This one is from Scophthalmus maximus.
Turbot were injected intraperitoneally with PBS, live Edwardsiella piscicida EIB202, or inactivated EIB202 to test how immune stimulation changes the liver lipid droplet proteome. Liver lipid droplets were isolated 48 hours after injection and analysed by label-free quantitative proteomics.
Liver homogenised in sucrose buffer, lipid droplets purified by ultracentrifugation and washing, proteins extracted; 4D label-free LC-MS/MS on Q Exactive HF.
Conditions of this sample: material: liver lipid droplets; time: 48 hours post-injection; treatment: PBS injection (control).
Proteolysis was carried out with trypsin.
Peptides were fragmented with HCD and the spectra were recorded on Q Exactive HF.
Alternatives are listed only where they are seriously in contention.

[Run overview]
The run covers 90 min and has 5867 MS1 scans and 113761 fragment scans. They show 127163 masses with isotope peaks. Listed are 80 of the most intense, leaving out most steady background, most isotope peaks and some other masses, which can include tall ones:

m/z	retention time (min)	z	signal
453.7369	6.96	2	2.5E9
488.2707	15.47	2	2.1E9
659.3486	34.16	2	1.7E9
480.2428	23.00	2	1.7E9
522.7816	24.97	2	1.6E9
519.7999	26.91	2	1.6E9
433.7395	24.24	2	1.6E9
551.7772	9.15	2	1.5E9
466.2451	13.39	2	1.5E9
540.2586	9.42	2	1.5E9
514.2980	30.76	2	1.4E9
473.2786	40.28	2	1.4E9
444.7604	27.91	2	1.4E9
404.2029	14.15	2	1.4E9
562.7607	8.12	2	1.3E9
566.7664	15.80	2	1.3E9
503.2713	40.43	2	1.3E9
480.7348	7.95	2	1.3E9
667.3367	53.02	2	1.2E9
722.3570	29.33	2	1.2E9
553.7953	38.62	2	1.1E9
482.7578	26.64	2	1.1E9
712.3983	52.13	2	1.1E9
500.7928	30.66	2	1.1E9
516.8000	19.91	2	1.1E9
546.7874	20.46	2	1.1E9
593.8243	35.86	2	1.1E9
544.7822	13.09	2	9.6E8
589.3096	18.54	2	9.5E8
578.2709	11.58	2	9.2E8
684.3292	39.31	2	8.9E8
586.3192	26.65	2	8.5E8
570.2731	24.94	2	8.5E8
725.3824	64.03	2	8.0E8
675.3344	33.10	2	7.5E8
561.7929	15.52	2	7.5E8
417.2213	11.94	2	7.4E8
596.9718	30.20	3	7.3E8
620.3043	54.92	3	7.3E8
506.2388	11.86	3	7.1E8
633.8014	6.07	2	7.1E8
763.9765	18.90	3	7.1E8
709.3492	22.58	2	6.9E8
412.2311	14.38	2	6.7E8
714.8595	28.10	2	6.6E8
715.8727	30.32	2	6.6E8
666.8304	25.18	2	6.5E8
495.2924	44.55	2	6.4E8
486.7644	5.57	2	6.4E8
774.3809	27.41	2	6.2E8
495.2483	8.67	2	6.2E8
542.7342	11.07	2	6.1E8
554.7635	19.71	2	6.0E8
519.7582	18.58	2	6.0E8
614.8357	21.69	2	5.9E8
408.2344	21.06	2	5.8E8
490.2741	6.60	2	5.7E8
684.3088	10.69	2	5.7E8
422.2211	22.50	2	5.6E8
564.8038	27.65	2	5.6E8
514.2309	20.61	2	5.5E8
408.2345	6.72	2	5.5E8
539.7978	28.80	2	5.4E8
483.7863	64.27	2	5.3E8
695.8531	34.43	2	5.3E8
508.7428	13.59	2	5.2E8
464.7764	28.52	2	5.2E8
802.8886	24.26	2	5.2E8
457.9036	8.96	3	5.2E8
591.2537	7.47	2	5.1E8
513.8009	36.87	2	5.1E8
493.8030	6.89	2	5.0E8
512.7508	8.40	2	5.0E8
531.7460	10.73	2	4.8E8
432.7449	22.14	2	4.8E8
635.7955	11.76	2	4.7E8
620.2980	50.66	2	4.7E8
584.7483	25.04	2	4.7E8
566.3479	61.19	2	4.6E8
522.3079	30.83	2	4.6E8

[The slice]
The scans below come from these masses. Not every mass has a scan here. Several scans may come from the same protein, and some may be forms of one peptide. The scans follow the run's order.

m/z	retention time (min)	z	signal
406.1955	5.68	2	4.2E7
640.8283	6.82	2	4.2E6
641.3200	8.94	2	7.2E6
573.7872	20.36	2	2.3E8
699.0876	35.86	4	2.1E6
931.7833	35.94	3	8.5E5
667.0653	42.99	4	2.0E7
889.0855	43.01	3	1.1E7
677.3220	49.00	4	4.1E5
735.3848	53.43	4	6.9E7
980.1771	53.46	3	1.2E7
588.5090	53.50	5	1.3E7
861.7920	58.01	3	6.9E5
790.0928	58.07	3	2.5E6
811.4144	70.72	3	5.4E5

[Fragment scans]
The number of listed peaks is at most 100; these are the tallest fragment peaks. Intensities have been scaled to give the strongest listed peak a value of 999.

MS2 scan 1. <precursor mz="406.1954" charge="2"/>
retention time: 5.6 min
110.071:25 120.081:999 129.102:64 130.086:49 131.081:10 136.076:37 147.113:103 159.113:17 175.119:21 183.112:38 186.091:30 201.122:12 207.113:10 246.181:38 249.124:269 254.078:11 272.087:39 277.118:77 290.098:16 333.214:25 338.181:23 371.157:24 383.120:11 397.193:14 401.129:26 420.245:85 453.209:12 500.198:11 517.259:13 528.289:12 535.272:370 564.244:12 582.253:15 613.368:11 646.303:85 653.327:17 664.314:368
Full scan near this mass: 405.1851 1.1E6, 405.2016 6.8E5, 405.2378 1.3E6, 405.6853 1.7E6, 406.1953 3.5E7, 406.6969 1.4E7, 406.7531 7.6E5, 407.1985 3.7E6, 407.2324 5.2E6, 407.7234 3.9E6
Sequence: FEDSSVK (0.99)
Protein: Protein disulfide-isomerase (pdia3, A0A8D3C3A5)
Peak identities:
120.081: imm F
129.102: y(1)-H2O
130.086: y(1)-NH3
147.113: y(1)
246.181: y(2)
249.124: a(2)
272.087: internal DSS-H2O
277.118: b(2)
290.098: internal DSS
333.214: y(3)
397.193: precursor-H2O^2
420.245: y(4)
517.259: y(5)-H2O
535.272: y(5)
646.303: y(6)-H2O
664.314: y(6)

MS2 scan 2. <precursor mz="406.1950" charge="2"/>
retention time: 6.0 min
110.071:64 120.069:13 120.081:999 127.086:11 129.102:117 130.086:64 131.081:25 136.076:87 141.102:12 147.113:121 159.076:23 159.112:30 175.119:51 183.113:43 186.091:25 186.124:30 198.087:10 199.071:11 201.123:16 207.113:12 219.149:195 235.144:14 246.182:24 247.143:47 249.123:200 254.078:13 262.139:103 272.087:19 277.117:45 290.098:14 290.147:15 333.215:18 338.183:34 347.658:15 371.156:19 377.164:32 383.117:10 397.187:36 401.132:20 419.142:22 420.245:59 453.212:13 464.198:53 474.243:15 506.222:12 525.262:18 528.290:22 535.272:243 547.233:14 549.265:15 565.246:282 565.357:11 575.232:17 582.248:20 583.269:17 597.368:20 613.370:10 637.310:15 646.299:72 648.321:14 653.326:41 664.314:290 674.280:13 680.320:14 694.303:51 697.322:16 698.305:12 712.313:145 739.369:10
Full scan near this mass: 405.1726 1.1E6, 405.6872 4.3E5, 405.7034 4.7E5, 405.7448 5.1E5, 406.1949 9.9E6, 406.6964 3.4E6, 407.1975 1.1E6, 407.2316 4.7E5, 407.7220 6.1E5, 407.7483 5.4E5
The same precursor as scan 1 and at about the same time. Recurring here: that scan's b(2), y(1), y(2), y(3), y(4), y(5) and y(6).
Sequence: FEDSSVK (0.99)
Protein: Protein disulfide-isomerase (pdia3, A0A8D3C3A5)
Peak identities:
120.081: imm F
129.102: y(1)-H2O
130.086: y(1)-NH3
147.113: y(1)
246.182: y(2)
249.123: a(2)
272.087: internal DSS-H2O
277.117: b(2)
290.098: internal DSS
333.215: y(3)
397.187: precursor-H2O^2
419.142: internal EDSS
420.245: y(4)
535.272: y(5)
646.299: y(6)-H2O
664.314: y(6)

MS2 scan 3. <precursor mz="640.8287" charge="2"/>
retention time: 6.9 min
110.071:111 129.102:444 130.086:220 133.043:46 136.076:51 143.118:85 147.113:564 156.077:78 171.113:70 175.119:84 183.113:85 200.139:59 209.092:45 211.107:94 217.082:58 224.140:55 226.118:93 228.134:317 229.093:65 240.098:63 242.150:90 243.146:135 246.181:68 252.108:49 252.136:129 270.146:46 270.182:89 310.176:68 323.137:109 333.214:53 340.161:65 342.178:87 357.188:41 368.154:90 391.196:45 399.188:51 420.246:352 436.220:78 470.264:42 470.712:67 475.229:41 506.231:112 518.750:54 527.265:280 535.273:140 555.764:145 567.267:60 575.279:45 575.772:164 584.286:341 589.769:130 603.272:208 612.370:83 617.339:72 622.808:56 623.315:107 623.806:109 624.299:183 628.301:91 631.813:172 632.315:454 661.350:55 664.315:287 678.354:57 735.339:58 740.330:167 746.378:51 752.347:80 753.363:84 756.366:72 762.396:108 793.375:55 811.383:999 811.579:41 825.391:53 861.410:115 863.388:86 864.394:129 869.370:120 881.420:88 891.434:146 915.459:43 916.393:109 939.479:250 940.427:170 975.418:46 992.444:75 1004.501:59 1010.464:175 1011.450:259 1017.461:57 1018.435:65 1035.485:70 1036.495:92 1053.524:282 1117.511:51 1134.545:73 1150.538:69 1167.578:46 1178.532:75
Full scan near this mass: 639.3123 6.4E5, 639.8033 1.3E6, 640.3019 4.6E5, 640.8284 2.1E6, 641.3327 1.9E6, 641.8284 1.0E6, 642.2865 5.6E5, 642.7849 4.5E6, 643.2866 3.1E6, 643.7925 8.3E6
Compared with scan 1, the neutral mass is about 469.27 Da heavier. Recurring here: that scan's y(1), y(2), y(3), y(4), y(5) and y(6). Shifted by that mass: scan 1's b(2) to 746.378 (b(6) here).
Sequence: LNNKFEDSSVK (0.99)
Protein: Protein disulfide-isomerase (pdia3, A0A8D3C3A5)
Peak identities:
129.102: y(1)-H2O
130.086: y(1)-NH3
147.113: y(1)
200.139: a(2)
211.107: b(2)-NH3
228.134: b(2)
229.093: internal NN
243.146: internal NK
246.181: y(2)
333.214: y(3)
342.178: b(3)
357.188: internal NNK
420.246: y(4)
518.750: y(9)-NH3^2
527.265: y(9)^2
535.273: y(5)
575.279: y(10)-H2O^2
575.772: y(10)-NH3^2
584.286: y(10)^2
617.339: b(5)
632.315: precursor-NH3^2
664.315: y(6)
746.378: b(6)
793.375: y(7)-H2O
811.383: y(7)
861.410: b(7)
939.479: y(8)
1017.461: b(9)-H2O
1036.495: y(9)-NH3
1053.524: y(9)
1117.511: b(10)-NH3
1134.545: b(10)
1150.538: y(10)-NH3
Looks chimeric with: GLVAAEHPDSER (2+, m/z 640.82): b(2) 171.113, y(1) 175.119, b(3) 270.182, y(3) 391.196, y(5) 603.272, b(7) 678.354, y(6) 740.330, y(7) 869.370, y(9) 1011.450

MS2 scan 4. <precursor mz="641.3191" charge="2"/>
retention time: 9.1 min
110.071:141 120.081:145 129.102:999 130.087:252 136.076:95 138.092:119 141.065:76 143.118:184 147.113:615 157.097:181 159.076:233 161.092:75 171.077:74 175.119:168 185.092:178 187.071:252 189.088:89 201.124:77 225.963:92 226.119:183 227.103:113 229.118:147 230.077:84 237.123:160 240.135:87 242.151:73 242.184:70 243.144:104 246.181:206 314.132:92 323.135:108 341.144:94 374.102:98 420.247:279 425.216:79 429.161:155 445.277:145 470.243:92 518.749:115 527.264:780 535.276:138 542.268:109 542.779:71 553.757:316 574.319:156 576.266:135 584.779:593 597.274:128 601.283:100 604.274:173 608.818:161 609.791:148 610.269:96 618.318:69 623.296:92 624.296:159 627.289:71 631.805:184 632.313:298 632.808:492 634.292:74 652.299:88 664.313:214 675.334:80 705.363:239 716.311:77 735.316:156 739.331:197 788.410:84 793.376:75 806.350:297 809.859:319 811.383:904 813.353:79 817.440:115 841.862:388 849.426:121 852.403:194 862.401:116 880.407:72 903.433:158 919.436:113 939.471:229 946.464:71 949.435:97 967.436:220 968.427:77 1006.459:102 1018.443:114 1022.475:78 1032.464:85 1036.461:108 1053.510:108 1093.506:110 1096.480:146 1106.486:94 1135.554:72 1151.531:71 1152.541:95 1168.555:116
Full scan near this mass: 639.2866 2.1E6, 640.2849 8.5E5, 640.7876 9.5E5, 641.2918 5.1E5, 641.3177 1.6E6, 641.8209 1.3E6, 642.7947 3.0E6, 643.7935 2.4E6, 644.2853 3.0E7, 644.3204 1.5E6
Compared with scan 3, the neutral mass is about 0.98 Da heavier. The peaks in common include scan 3's y(2), y(4), y(5), y(6), y(7), y(8), y(9) and y(9)^2. Moved by the same mass, divided by the ion's charge: that scan's b(2) to 229.118, b(5) to 618.318, b(7) to 862.401, y(10)^2 to 584.779.
Sequence: LN[Deamidated]NKFEDSSVK (0.99)
Protein: Protein disulfide-isomerase (pdia3, A0A8D3C3A5)
Peak identities:
120.081: imm F
129.102: y(1)-H2O
130.087: y(1)-NH3
147.113: y(1)
201.124: a(2)
229.118: b(2)
246.181: y(2)
420.247: y(4)
470.243: y(8)^2
518.749: y(9)-NH3^2
527.264: y(9)^2
535.276: y(5)
576.266: y(10)-NH3^2
584.779: y(10)^2
618.318: b(5)
632.313: precursor-H2O^2
632.808: precursor-NH3^2
664.313: y(6)
793.376: y(7)-H2O
811.383: y(7)
862.401: b(7)
939.471: y(8)
949.435: b(8)
1018.443: b(9)-H2O
1036.461: b(9)
1053.510: y(9)
1151.531: y(10)-NH3
1152.541: y(10)-NH3 M+1
1168.555: y(10)

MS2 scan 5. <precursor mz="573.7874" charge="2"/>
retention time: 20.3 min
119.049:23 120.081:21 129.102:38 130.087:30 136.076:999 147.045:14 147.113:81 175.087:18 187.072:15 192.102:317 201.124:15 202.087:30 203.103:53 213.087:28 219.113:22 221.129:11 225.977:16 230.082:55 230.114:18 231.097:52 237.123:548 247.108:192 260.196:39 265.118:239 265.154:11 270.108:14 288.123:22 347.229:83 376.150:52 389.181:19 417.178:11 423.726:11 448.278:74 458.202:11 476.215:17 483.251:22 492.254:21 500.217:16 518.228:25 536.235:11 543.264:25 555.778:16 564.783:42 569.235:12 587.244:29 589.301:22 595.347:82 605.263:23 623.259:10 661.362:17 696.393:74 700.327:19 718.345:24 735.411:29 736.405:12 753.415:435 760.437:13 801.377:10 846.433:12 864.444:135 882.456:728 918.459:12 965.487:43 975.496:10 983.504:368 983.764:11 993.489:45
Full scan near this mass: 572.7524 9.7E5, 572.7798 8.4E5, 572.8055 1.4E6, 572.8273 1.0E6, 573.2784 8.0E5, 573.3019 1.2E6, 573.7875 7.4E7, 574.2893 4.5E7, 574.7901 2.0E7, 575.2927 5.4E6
Sequence: YTEGTFTSIK (0.99)
Protein: Protein disulfide-isomerase (pdia3, A0A8D3C3A5)
Peak identities:
120.081: imm F
129.102: y(1)-H2O
130.087: y(1)-NH3
136.076: imm Y
147.113: y(1)
187.072: internal EG
201.124: internal SI
203.103: internal TE-CO
213.087: internal TE-H2O
231.097: internal TE
237.123: a(2)
247.108: b(2)-H2O
260.196: y(2)
265.118: b(2)
347.229: y(3)
376.150: b(3)-H2O
448.278: y(4)
483.251: y(9)-H2O^2
492.254: y(9)^2
564.783: precursor-H2O^2
595.347: y(5)
696.393: y(6)
753.415: y(7)
864.444: y(8)-H2O
882.456: y(8)
965.487: y(9)-H2O
983.504: y(9)

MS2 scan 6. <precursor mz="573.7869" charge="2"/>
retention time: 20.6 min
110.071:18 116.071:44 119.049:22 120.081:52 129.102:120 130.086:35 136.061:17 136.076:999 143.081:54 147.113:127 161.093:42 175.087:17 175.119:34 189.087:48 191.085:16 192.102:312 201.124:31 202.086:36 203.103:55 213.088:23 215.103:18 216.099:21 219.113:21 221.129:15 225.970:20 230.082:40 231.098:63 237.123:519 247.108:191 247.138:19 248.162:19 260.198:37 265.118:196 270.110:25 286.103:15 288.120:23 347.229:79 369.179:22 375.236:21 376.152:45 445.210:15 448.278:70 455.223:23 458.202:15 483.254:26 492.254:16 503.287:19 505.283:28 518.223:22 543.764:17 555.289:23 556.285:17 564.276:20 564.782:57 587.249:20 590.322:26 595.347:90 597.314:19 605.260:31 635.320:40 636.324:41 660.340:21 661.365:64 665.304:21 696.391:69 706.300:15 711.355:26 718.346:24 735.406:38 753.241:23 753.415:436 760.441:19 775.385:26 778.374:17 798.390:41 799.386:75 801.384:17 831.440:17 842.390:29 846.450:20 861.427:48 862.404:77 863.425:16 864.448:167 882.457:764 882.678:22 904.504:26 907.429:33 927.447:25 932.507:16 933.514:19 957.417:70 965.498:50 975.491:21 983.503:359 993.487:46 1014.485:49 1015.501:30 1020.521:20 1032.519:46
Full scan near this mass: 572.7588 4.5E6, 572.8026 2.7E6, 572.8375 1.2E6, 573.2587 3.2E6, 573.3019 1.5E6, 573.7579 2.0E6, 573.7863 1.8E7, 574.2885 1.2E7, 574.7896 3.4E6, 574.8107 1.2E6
The same precursor as scan 5 and at about the same time. Shared peaks include scan 5's y(3), y(4), y(5), y(6), y(7), y(8), y(9) and y(9)^2.
Sequence: YTEGTFTSIK (0.99)
Protein: Protein disulfide-isomerase (pdia3, A0A8D3C3A5)
Peak identities:
120.081: imm F
129.102: y(1)-H2O
130.086: y(1)-NH3
136.076: imm Y
147.113: y(1)
161.093: internal TS-CO
189.087: internal TS
201.124: internal SI
203.103: internal TE-CO
213.088: internal TE-H2O
231.098: internal TE
237.123: a(2)
247.108: b(2)-H2O
260.198: y(2)
265.118: b(2)
270.110: internal TEG-H2O
288.120: internal TEG
347.229: y(3)
376.152: b(3)-H2O
448.278: y(4)
483.254: y(9)-H2O^2
492.254: y(9)^2
564.782: precursor-H2O^2
595.347: y(5)
696.391: y(6)
735.406: y(7)-H2O
753.415: y(7)
864.448: y(8)-H2O
882.457: y(8)
965.498: y(9)-H2O
983.503: y(9)

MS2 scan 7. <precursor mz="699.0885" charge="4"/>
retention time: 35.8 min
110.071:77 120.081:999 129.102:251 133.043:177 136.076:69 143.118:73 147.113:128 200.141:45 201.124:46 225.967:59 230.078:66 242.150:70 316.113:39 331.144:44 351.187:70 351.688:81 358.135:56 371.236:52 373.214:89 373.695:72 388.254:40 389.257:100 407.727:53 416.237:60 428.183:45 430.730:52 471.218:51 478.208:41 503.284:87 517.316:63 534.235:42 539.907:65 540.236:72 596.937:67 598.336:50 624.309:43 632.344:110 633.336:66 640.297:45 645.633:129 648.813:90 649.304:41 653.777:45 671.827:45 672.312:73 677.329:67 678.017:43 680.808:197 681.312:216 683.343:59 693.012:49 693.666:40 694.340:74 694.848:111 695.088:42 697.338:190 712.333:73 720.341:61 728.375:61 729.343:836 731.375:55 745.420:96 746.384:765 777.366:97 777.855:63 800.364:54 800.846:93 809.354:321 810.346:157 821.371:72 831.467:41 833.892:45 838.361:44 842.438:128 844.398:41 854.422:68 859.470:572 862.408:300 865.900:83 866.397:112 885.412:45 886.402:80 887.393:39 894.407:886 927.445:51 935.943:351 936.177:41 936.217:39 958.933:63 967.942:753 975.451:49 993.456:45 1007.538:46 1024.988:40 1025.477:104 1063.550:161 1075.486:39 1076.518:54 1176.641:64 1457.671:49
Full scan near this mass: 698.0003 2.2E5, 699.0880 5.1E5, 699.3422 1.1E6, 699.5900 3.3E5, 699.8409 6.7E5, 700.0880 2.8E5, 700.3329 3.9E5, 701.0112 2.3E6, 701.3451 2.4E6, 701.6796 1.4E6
Sequence: KFIQDNIFGIC[Carbamidomethyl]PHM[Oxidation]TDDNKDQLK (0.99)
Protein: Protein disulfide-isomerase (pdia3, A0A8D3C3A5)
Peak identities:
110.071: imm H
120.081: imm F
129.102: y(1)-H2O
133.043: imm C(cam)
147.113: y(1)
230.078: internal DN
242.150: internal IQ
331.144: internal GIC[Carbamidomethyl]
358.135: internal QDN
371.236: y(3)-NH3
373.214: y(6)^2
373.695: b(6)^2
388.254: y(3)
389.257: b(3)
430.730: y(7)^2
471.218: internal IQDN
503.284: y(4)
517.316: b(4)
539.907: y(13)^3
632.344: b(5)
645.633: y(16)^3
648.813: y(11)-CH4SO^2
680.808: y(11)^2
681.312: y(11)^2 M+1
697.338: y(12)-CH4SO^2
720.341: y(12)-H2O^2
728.375: b(6)-H2O
729.343: y(12)^2
745.420: y(6)
746.384: b(6)
800.846: y(13)-NH3^2
809.354: y(13)^2
833.892: y(14)-CH4SO^2
842.438: b(7)-NH3
859.470: b(7)
862.408: y(15)-CH4SO^2
865.900: y(14)^2
866.397: y(14)^2 M+1
885.412: y(15)-H2O^2
894.407: y(15)^2
935.943: y(16)-CH4SO^2
958.933: b(16)-NH3^2
967.942: y(16)^2
1063.550: b(9)
1076.518: y(9)
1176.641: b(10)
1457.671: y(12)

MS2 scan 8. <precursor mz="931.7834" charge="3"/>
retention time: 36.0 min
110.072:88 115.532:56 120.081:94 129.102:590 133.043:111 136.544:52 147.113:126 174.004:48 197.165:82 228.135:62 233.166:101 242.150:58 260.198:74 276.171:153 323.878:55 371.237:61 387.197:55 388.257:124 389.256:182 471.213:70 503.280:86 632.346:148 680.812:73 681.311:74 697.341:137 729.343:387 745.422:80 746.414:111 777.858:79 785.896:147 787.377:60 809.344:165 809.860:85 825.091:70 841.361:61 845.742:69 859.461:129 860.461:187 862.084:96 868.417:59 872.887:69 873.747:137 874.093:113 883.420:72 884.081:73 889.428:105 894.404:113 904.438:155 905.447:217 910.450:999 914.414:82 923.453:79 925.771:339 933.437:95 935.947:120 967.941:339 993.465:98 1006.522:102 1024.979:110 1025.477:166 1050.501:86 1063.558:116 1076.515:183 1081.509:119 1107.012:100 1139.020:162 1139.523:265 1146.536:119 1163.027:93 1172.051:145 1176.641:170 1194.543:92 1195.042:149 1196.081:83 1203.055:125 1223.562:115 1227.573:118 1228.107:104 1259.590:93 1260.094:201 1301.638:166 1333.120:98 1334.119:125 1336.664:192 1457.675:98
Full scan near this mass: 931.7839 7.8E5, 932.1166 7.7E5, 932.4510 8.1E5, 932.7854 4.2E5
The same neutral mass as scan 7, at another charge and at about the same time. Shared peaks include scan 7's y(6), y(9), y(11)^2, y(12), y(12)^2, y(13)^2, y(15)^2 and y(16)^2.
Sequence: KFIQDNIFGIC[Carbamidomethyl]PHM[Oxidation]TDDNKDQLK (0.99)
Protein: Protein disulfide-isomerase (pdia3, A0A8D3C3A5)
Peak identities:
110.072: imm H
120.081: imm F
129.102: y(1)-H2O
133.043: imm C(cam)
147.113: y(1)
228.135: internal NI
242.150: internal IQ
260.198: y(2)
276.171: b(2)
371.237: b(3)-H2O
388.257: y(3)
389.256: b(3)
503.280: y(4)
632.346: b(5)
680.812: y(11)^2
681.311: y(11)^2 M+1
697.341: y(12)-CH4SO^2
729.343: y(12)^2
745.422: y(6)
785.896: b(13)^2
809.344: y(13)^2
859.461: b(7)
860.461: y(7)
894.404: y(15)^2
910.450: precursor-CH4SO^3
925.771: precursor-H2O^3
935.947: y(16)-CH4SO^2
967.941: y(16)^2
1006.522: b(8)
1024.979: b(17)^2
1025.477: b(17)^2 M+1
1063.558: b(9)
1076.515: y(9)
1081.509: y(18)^2
1107.012: y(19)-CH4SO^2
1139.020: y(19)^2
1139.523: y(19)^2 M+1
1176.641: b(10)
1194.543: b(20)-H2O^2
1195.042: b(20)-NH3^2
1203.055: y(20)^2
1223.562: y(10)
1259.590: y(21)^2
1260.094: y(21)^2 M+1
1333.120: y(22)^2
1336.664: b(11)
1457.675: y(12)

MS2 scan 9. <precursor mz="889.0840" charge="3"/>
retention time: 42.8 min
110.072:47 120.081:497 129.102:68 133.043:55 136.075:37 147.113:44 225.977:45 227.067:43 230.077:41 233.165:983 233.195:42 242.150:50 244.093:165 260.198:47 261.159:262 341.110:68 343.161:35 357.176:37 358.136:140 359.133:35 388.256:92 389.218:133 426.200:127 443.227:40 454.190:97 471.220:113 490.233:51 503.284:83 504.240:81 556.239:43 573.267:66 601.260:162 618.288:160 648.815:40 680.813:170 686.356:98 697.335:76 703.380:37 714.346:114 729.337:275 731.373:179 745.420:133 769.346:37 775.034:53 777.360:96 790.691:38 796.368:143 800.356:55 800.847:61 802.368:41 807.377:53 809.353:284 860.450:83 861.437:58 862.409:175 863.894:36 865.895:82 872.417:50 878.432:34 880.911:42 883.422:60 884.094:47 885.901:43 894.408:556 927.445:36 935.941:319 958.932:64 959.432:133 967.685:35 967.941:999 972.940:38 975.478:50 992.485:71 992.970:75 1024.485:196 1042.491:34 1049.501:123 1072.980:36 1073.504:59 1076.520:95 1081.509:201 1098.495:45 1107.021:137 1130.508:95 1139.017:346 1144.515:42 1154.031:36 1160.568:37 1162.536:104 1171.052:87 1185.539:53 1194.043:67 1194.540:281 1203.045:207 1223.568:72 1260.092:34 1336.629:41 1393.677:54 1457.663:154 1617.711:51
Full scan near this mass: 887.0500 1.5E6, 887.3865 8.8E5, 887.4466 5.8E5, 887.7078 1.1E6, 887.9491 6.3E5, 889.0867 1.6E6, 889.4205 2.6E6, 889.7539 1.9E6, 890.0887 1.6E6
Compared with scan 7, this peptide measures about 128.09 Da lighter. Shared peaks include scan 7's y(9), y(11)^2, y(12), y(12)^2, y(13)^2, y(14)^2, y(15)^2 and y(16)^2. Moved by the same mass: that scan's b(3) to 261.159 (b(2) here), b(4) to 389.218 (b(3) here), b(5) to 504.240 (b(4) here), b(6) to 618.288 (b(5) here), b(7) to 731.373 (b(6) here).
Sequence: FIQDNIFGIC[Carbamidomethyl]PHM[Oxidation]TDDNKDQLK (0.99)
Protein: Protein disulfide-isomerase (pdia3, A0A8D3C3A5)
Peak identities:
110.072: imm H
120.081: imm F
129.102: y(1)-H2O
133.043: imm C(cam)
147.113: y(1)
230.077: internal DN
233.165: a(2)
242.150: internal IQ
244.093: internal QD
260.198: y(2)
261.159: b(2)
343.161: internal DNI
357.176: internal IQD
358.136: internal QDN
388.256: y(3)
389.218: b(3)
471.220: internal IQDN
490.233: internal DNIF
503.284: y(4)
504.240: b(4)
601.260: b(5)-NH3
618.288: b(5)
648.815: y(11)-CH4SO^2
680.813: y(11)^2
697.335: y(12)-CH4SO^2
703.380: a(6)
714.346: b(6)-NH3
729.337: y(12)^2
731.373: b(6)
745.420: y(6)
777.360: y(13)-CH4SO^2
800.356: y(13)-H2O^2
800.847: y(13)-NH3^2
802.368: y(20)^3
809.353: y(13)^2
860.450: y(7)
862.409: y(15)-CH4SO^2
865.895: y(14)^2
878.432: b(7)
883.422: precursor-NH3^3
885.901: y(15)-NH3^2
894.408: y(15)^2
935.941: y(16)-CH4SO^2
958.932: y(16)-H2O^2
959.432: y(16)-NH3^2
967.941: y(16)^2
975.478: y(8)
992.485: y(17)-CH4SO^2
1024.485: y(17)^2
1049.501: y(18)-CH4SO^2
1072.980: b(18)-H2O^2
1076.520: y(9)
1081.509: y(18)^2
1107.021: y(19)-CH4SO^2
1130.508: b(19)-H2O^2
1139.017: y(19)^2
1171.052: y(20)-CH4SO^2
1194.043: y(20)-H2O^2
1203.045: y(20)^2
1223.568: y(10)
1393.677: y(12)-CH4SO
1457.663: y(12)
1617.711: y(13)

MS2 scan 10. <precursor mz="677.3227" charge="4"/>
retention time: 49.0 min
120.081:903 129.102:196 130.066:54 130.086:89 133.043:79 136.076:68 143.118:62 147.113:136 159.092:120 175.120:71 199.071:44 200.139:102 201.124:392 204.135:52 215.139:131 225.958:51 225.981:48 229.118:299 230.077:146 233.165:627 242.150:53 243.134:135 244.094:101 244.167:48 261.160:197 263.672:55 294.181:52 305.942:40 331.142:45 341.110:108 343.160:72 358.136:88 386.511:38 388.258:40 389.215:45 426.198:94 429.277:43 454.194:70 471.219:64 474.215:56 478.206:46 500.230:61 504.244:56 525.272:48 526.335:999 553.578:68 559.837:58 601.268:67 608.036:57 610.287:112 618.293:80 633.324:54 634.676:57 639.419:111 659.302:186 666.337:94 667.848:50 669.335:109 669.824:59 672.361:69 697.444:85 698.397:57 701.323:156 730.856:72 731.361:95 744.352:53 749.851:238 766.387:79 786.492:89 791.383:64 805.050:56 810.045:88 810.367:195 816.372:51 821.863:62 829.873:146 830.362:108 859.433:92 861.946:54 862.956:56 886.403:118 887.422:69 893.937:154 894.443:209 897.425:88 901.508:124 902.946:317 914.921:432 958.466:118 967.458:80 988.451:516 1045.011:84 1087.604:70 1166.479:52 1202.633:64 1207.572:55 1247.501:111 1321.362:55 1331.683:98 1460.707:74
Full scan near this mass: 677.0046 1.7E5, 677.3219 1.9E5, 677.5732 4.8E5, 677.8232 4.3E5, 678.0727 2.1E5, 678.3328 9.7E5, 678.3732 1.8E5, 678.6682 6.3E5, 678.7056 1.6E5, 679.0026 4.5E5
Compared with scan 9, this peptide measures about 41.03 Da heavier. The peaks in common include that scan's b(2), b(3), b(4), b(5), b(6), y(1) and y(3). Moved by the same mass, divided by the ion's charge: that scan's y(11)^2 to 701.323, y(12)^2 to 749.851, y(13)^2 to 829.873, y(14)^2 to 886.403, y(15)^2 to 914.921.
Sequence: FIQDNIFGIC[Carbamidomethyl]PH[Carbamidomethyl]MTDDNKDQLK (0.65)
Protein: Protein disulfide-isomerase (pdia3, A0A8D3C3A5), if the peptide is right
Peak identities:
120.081: imm F
129.102: y(1)-H2O
130.086: y(1)-NH3
133.043: imm C(cam)
147.113: y(1)
233.165: a(2)
261.160: b(2)
331.142: internal GIC[Carbamidomethyl]
343.160: internal DNI
358.136: internal QDN
388.258: y(3)
389.215: b(3)
471.219: internal IQDN
500.230: y(12)^3
504.244: b(4)
553.578: y(13)^3
601.268: b(5)-NH3
610.287: y(15)^3
618.293: b(5)
659.302: y(16)^3
701.323: y(11)^2
731.361: b(6)
749.851: y(12)^2
816.372: b(20)^3
829.873: y(13)^2
886.403: y(14)^2
914.921: y(15)^2
958.466: y(8)-NH3
988.451: y(16)^2
1045.011: y(17)^2
1207.572: y(10)

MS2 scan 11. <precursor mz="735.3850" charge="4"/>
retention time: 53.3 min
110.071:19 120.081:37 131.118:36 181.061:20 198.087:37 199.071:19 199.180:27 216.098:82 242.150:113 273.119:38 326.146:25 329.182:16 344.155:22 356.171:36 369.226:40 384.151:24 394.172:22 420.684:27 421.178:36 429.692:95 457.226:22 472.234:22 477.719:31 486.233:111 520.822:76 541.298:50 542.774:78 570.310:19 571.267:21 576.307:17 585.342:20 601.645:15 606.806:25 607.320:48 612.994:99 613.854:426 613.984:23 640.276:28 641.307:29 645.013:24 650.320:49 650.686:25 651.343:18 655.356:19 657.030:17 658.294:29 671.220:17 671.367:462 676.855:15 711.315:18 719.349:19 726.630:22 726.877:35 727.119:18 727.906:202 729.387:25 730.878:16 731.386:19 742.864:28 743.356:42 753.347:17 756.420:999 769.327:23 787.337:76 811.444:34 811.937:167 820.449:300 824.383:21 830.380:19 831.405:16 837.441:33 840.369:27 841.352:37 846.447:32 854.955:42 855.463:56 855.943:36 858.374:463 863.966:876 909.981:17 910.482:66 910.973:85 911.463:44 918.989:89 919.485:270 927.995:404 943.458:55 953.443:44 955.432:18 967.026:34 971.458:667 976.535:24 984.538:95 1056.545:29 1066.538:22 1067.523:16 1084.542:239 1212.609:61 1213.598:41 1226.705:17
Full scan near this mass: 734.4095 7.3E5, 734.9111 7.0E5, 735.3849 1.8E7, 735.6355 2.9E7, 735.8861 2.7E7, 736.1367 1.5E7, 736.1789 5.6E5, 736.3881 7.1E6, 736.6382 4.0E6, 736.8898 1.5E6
Sequence: FAHTNSEALLQSQGIDGEGVVLFRPPR (0.99)
Protein: Protein disulfide-isomerase (pdia3, A0A8D3C3A5)
Peak identities:
110.071: imm H
120.081: imm F
198.087: internal TN-H2O
216.098: internal TN
242.150: internal LQ
273.119: internal SQG
326.146: internal QSQ-H2O
329.182: internal LQS
344.155: internal QSQ
356.171: b(3)
369.226: y(3)
394.172: b(7)^2
420.684: b(8)-H2O^2
421.178: b(8)-NH3^2
429.692: b(8)^2
477.719: b(9)-NH3^2
486.233: b(9)^2
520.822: y(9)^2
542.774: b(10)^2
571.267: b(5)
576.307: y(16)^3
585.342: y(10)^2
606.806: b(11)^2
613.854: y(11)^2
650.320: b(12)^2
658.294: b(6)
671.367: y(12)^2
727.906: y(13)^2
730.878: precursor-H2O^4
742.864: b(14)^2
756.420: y(14)^2
769.327: b(7)-H2O
787.337: b(7)
811.444: y(15)-H2O^2
811.937: y(15)-NH3^2
820.449: y(15)^2
830.380: a(8)
840.369: b(8)-H2O
841.352: b(8)-NH3
854.955: y(16)-H2O^2
855.463: y(16)-H2O^2 M+1
858.374: b(8)
863.966: y(16)^2
918.989: y(17)-H2O^2
919.485: y(17)-NH3^2
927.995: y(17)^2
943.458: a(9)
953.443: b(9)-H2O
971.458: b(9)
984.538: y(18)^2
1056.545: a(10)
1066.538: b(10)-H2O
1067.523: b(10)-NH3
1084.542: b(10)
1212.609: b(11)
1226.705: y(11)

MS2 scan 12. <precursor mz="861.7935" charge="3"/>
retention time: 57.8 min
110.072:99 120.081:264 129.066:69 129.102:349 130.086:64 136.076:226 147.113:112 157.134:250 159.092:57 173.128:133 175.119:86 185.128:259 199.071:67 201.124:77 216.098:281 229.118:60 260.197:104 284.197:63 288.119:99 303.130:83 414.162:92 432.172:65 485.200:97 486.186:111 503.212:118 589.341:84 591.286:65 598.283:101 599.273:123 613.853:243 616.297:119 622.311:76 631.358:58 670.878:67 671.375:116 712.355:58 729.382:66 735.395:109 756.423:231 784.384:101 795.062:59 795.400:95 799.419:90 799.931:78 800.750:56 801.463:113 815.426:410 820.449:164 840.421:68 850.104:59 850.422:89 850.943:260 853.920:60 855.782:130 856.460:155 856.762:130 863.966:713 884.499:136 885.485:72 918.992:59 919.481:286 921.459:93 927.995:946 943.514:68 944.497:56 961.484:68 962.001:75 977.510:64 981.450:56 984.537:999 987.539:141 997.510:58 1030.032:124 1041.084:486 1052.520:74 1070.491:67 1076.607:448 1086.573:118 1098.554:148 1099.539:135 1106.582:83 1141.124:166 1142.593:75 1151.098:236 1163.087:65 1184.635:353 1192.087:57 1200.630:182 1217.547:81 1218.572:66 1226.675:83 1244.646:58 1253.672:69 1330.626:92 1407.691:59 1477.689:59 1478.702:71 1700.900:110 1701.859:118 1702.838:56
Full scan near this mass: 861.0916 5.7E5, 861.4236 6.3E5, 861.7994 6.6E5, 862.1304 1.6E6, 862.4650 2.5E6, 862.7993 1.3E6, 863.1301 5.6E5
Relative to scan 11, this peptide measures about 355.15 Da lighter. Recurring here: that scan's y(11)^2, y(12)^2, y(14)^2, y(15)^2, y(16)^2, y(17)^2 and y(18)^2. Moved by the same mass: that scan's b(8) to 503.212 (b(5) here), b(9) to 616.297 (b(6) here), b(10) to 729.382 (b(7) here).
Sequence: TNSEALLQSQGIDGEGVVLFRPPR (0.99)
Protein: Protein disulfide-isomerase (pdia3, A0A8D3C3A5)
Peak identities:
120.081: imm F
157.134: internal AL-CO
175.119: y(1)
185.128: internal AL
199.071: b(2)-NH3
201.124: internal ID-CO
216.098: b(2)
229.118: internal ID
288.119: internal SEA
303.130: b(3)
414.162: b(4)-H2O
432.172: b(4)
485.200: b(5)-H2O
486.186: b(5)-NH3
503.212: b(5)
598.283: b(6)-H2O
599.273: b(6)-NH3
613.853: y(11)^2
616.297: b(6)
671.375: y(12)^2
712.355: b(7)-NH3
729.382: b(7)
756.423: y(14)^2
820.449: y(15)^2
840.421: b(8)-NH3
855.782: precursor-H2O^3
863.966: y(16)^2
918.992: y(17)-H2O^2
919.481: y(17)-NH3^2
927.995: y(17)^2
984.537: y(18)^2
1041.084: y(19)^2
1076.607: y(20)^2
1141.124: y(21)^2
1184.635: y(22)^2

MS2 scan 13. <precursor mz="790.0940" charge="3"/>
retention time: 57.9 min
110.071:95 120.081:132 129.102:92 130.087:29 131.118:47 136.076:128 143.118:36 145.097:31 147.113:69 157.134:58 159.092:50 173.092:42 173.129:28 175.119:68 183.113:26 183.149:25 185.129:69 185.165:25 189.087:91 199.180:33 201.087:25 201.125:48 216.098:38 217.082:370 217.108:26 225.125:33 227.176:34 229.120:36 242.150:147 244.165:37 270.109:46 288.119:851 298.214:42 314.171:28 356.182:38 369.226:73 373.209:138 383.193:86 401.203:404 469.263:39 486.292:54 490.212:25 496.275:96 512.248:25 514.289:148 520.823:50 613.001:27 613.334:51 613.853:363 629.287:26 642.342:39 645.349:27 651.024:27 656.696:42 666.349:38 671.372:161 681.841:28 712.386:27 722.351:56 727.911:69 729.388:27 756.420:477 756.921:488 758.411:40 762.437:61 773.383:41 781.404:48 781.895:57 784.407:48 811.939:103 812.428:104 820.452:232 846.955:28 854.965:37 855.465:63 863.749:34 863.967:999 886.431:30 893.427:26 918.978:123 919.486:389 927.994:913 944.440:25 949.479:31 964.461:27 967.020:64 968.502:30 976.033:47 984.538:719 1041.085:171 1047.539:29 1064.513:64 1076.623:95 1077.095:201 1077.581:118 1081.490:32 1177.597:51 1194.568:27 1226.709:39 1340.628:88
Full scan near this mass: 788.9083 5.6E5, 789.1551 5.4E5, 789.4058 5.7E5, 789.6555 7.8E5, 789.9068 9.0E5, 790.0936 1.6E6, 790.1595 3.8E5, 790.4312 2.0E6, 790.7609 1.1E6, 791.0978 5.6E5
Relative to scan 12, this peptide measures about 215.10 Da lighter. Recurring here: that scan's y(11)^2, y(12)^2, y(14)^2, y(15)^2, y(16)^2, y(17)^2, y(18)^2 and y(19)^2. Shifted by that mass: that scan's b(5) to 288.119 (b(3) here), b(6) to 401.203 (b(4) here), b(7) to 514.289 (b(5) here).
Sequence: SEALLQSQGIDGEGVVLFRPPR (0.99)
Protein: Protein disulfide-isomerase (pdia3, A0A8D3C3A5)
Peak identities:
120.081: imm F
157.134: internal AL-CO
173.092: internal EA-CO
175.119: y(1)
185.129: internal AL
189.087: a(2)
199.180: internal LL-CO
201.087: internal EA
201.125: internal ID-CO
216.098: internal QS
217.082: b(2)
227.176: internal LL
229.120: internal ID
242.150: internal LQ
270.109: b(3)-H2O
288.119: b(3)
298.214: internal ALL
314.171: internal EAL
369.226: y(3)
373.209: a(4)
383.193: b(4)-H2O
401.203: b(4)
486.292: a(5)
496.275: b(5)-H2O
514.289: b(5)
520.823: y(9)^2
613.853: y(11)^2
642.342: b(6)
671.372: y(12)^2
727.911: y(13)^2
729.388: b(7)
756.420: y(14)^2
756.921: y(14)^2 M+1
811.939: y(15)-NH3^2
820.452: y(15)^2
854.965: y(16)-H2O^2
855.465: y(16)-H2O^2 M+1
863.967: y(16)^2
919.486: y(17)-NH3^2
927.994: y(17)^2
976.033: y(18)-NH3^2
984.538: y(18)^2
1041.085: y(19)^2
1226.709: y(11)

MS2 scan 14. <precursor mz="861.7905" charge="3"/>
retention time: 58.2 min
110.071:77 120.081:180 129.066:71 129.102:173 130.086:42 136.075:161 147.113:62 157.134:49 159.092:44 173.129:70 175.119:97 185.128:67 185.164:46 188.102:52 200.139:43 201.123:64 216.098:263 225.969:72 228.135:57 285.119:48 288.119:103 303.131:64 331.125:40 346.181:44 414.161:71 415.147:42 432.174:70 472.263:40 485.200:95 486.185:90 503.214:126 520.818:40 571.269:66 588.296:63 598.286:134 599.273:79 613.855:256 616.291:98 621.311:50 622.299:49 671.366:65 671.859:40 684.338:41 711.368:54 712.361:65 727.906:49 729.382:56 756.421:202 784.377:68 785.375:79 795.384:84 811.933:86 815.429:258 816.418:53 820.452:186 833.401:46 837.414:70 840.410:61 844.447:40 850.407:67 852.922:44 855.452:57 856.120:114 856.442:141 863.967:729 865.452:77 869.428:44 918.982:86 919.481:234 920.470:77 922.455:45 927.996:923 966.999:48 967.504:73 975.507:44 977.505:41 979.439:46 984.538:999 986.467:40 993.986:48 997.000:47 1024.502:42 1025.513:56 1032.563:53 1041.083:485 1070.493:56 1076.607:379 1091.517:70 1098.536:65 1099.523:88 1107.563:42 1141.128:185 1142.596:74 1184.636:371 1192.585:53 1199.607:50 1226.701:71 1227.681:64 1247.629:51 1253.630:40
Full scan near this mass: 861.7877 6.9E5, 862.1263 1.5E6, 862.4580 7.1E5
Same precursor as scan 12 and at about the same time. The peaks in common include scan 12's y(15)^2, y(16)^2, y(17)^2, y(18)^2, y(19)^2, y(20)^2, y(21)^2 and y(22)^2.
Sequence: TNSEALLQSQGIDGEGVVLFRPPR (0.99)
Protein: Protein disulfide-isomerase (pdia3, A0A8D3C3A5)
Peak identities:
120.081: imm F
157.134: internal AL-CO
175.119: y(1)
185.128: internal AL
188.102: a(2)
216.098: b(2)
285.119: b(3)-H2O
288.119: internal SEA
303.131: b(3)
331.125: internal NSE
414.161: b(4)-H2O
415.147: b(4)-NH3
432.174: b(4)
485.200: b(5)-H2O
486.185: b(5)-NH3
503.214: b(5)
520.818: y(9)^2
588.296: a(6)
598.286: b(6)-H2O
599.273: b(6)-NH3
613.855: y(11)^2
616.291: b(6)
671.366: y(12)^2
711.368: b(7)-H2O
712.361: b(7)-NH3
727.906: y(13)^2
729.382: b(7)
756.421: y(14)^2
811.933: y(15)-NH3^2
820.452: y(15)^2
840.410: b(8)-NH3
855.452: y(16)-NH3^2
856.120: precursor-NH3^3
863.967: y(16)^2
918.982: y(17)-H2O^2
919.481: y(17)-NH3^2
927.996: y(17)^2
984.538: y(18)^2
1032.563: y(19)-NH3^2
1041.083: y(19)^2
1076.607: y(20)^2
1141.128: y(21)^2
1184.636: y(22)^2
1226.701: y(11)

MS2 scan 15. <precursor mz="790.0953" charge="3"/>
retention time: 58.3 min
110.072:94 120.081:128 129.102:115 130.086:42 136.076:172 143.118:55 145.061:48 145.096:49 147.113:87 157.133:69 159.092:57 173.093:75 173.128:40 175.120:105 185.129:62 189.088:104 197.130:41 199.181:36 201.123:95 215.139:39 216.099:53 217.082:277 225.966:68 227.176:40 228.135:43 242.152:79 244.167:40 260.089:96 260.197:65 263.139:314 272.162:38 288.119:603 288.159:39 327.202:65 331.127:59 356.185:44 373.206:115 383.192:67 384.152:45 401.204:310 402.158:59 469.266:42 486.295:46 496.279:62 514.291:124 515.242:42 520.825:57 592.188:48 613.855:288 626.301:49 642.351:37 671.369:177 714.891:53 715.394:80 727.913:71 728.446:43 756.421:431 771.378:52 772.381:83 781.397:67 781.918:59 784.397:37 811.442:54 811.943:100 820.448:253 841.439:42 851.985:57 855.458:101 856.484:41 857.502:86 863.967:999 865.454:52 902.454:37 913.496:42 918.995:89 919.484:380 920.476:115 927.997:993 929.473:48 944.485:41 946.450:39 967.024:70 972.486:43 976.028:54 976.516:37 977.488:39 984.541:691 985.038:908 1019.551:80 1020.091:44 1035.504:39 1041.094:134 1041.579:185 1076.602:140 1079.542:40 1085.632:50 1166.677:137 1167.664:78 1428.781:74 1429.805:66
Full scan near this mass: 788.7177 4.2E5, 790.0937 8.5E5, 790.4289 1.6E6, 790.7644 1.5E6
The same precursor as scan 13 and at about the same time. The peaks in common include that scan's y(12)^2, y(13)^2, y(14)^2, y(15)^2, y(16)^2, y(17)^2, y(18)^2 and y(19)^2.
Sequence: SEALLQSQGIDGEGVVLFRPPR (0.99)
Protein: Protein disulfide-isomerase (pdia3, A0A8D3C3A5)
Peak identities:
120.081: imm F
157.133: internal AL-CO
175.120: y(1)
185.129: internal AL
189.088: a(2)
199.181: internal LL-CO
216.099: internal QS
217.082: b(2)
227.176: internal LL
242.152: internal LQ
288.119: b(3)
373.206: a(4)
383.192: b(4)-H2O
401.204: b(4)
486.295: a(5)
496.279: b(5)-H2O
514.291: b(5)
520.825: y(9)^2
613.855: y(11)^2
642.351: b(6)
671.369: y(12)^2
727.913: y(13)^2
756.421: y(14)^2
811.442: y(15)-H2O^2
811.943: y(15)-NH3^2
820.448: y(15)^2
855.458: y(16)-NH3^2
863.967: y(16)^2
918.995: y(17)-H2O^2
919.484: y(17)-NH3^2
927.997: y(17)^2
976.028: y(18)-NH3^2
984.541: y(18)^2
985.038: y(18)^2 M+1
1041.094: y(19)^2
1076.602: y(20)^2

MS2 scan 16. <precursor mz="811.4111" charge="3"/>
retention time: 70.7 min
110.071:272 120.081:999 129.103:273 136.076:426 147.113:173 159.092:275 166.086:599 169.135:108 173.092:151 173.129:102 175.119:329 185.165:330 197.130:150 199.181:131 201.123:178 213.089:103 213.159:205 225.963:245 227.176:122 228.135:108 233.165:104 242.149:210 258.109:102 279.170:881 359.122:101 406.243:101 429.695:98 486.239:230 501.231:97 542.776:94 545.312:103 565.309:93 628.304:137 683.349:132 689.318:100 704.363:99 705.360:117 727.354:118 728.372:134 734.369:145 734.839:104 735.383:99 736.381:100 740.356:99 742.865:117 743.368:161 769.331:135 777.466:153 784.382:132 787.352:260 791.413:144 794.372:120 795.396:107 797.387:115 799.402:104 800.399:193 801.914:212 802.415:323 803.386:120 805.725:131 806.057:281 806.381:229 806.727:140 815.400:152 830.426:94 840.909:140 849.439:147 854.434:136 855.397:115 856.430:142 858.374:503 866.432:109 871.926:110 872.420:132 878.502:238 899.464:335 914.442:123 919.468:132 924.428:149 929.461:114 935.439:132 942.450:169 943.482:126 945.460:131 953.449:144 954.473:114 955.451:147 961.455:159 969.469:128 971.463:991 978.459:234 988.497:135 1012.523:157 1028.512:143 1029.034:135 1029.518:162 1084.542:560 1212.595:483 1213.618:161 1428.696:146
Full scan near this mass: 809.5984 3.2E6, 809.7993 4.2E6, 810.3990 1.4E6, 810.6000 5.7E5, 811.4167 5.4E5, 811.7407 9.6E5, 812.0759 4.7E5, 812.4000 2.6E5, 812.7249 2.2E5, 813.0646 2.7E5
Against scan 11, the neutral mass is about 506.30 Da lighter. Shared peaks include that scan's b(8), b(8)^2, b(9), b(9)^2, b(10), b(10)^2, b(11) and b(14)^2.
Sequence: FAHTNSEALLQSQGIDGEGVVLF (0.90)
Protein: Protein disulfide-isomerase (pdia3, A0A8D3C3A5)
Peak identities:
110.071: imm H
120.081: imm F
166.086: y(1)
279.170: y(2)
359.122: internal DGEG
429.695: b(8)^2
486.239: b(9)^2
542.776: b(10)^2
742.865: b(14)^2
743.368: b(14)^2 M+1
769.331: b(7)-H2O
799.402: b(15)^2
805.725: precursor-NH3^3
806.057: precursor-NH3^3 M+1
858.374: b(8)
953.449: b(9)-H2O
971.463: b(9)
978.459: b(19)^2
1084.542: b(10)
1212.595: b(11)

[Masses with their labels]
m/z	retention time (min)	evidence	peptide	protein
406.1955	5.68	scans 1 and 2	FEDSSVK	pdia3
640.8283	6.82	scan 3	LNNKFEDSSVK	pdia3
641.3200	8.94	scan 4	LN[Deamidated]NKFEDSSVK	pdia3
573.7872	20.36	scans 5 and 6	YTEGTFTSIK	pdia3
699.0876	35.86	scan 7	KFIQDNIFGIC[Carbamidomethyl]PHM[Oxidation]TDDNKDQLK	pdia3
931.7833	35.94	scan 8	KFIQDNIFGIC[Carbamidomethyl]PHM[Oxidation]TDDNKDQLK	pdia3
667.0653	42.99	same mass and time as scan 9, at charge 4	FIQDNIFGIC[Carbamidomethyl]PHM[Oxidation]TDDNKDQLK	pdia3
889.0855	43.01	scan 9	FIQDNIFGIC[Carbamidomethyl]PHM[Oxidation]TDDNKDQLK	pdia3
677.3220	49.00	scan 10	FIQDNIFGIC[Carbamidomethyl]PH[Carbamidomethyl]MTDDNKDQLK (uncertain)	pdia3, if the peptide is right
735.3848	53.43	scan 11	FAHTNSEALLQSQGIDGEGVVLFRPPR	pdia3
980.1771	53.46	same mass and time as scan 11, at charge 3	FAHTNSEALLQSQGIDGEGVVLFRPPR	pdia3
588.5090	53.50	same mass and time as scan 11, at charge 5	FAHTNSEALLQSQGIDGEGVVLFRPPR	pdia3
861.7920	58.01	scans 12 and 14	TNSEALLQSQGIDGEGVVLFRPPR	pdia3
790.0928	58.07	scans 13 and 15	SEALLQSQGIDGEGVVLFRPPR	pdia3
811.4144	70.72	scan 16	FAHTNSEALLQSQGIDGEGVVLF	pdia3

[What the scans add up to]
- Scans 1, 2, 3, 4, 5, 6, 7, 8, 9, 11, 12, 13, 14, 15 and 16: 9 peptides of Protein disulfide-isomerase (pdia3, A0A8D3C3A5). These scans cover residues 179-226 and 229-251 of its 495 residues. Scan 10 may belong here too.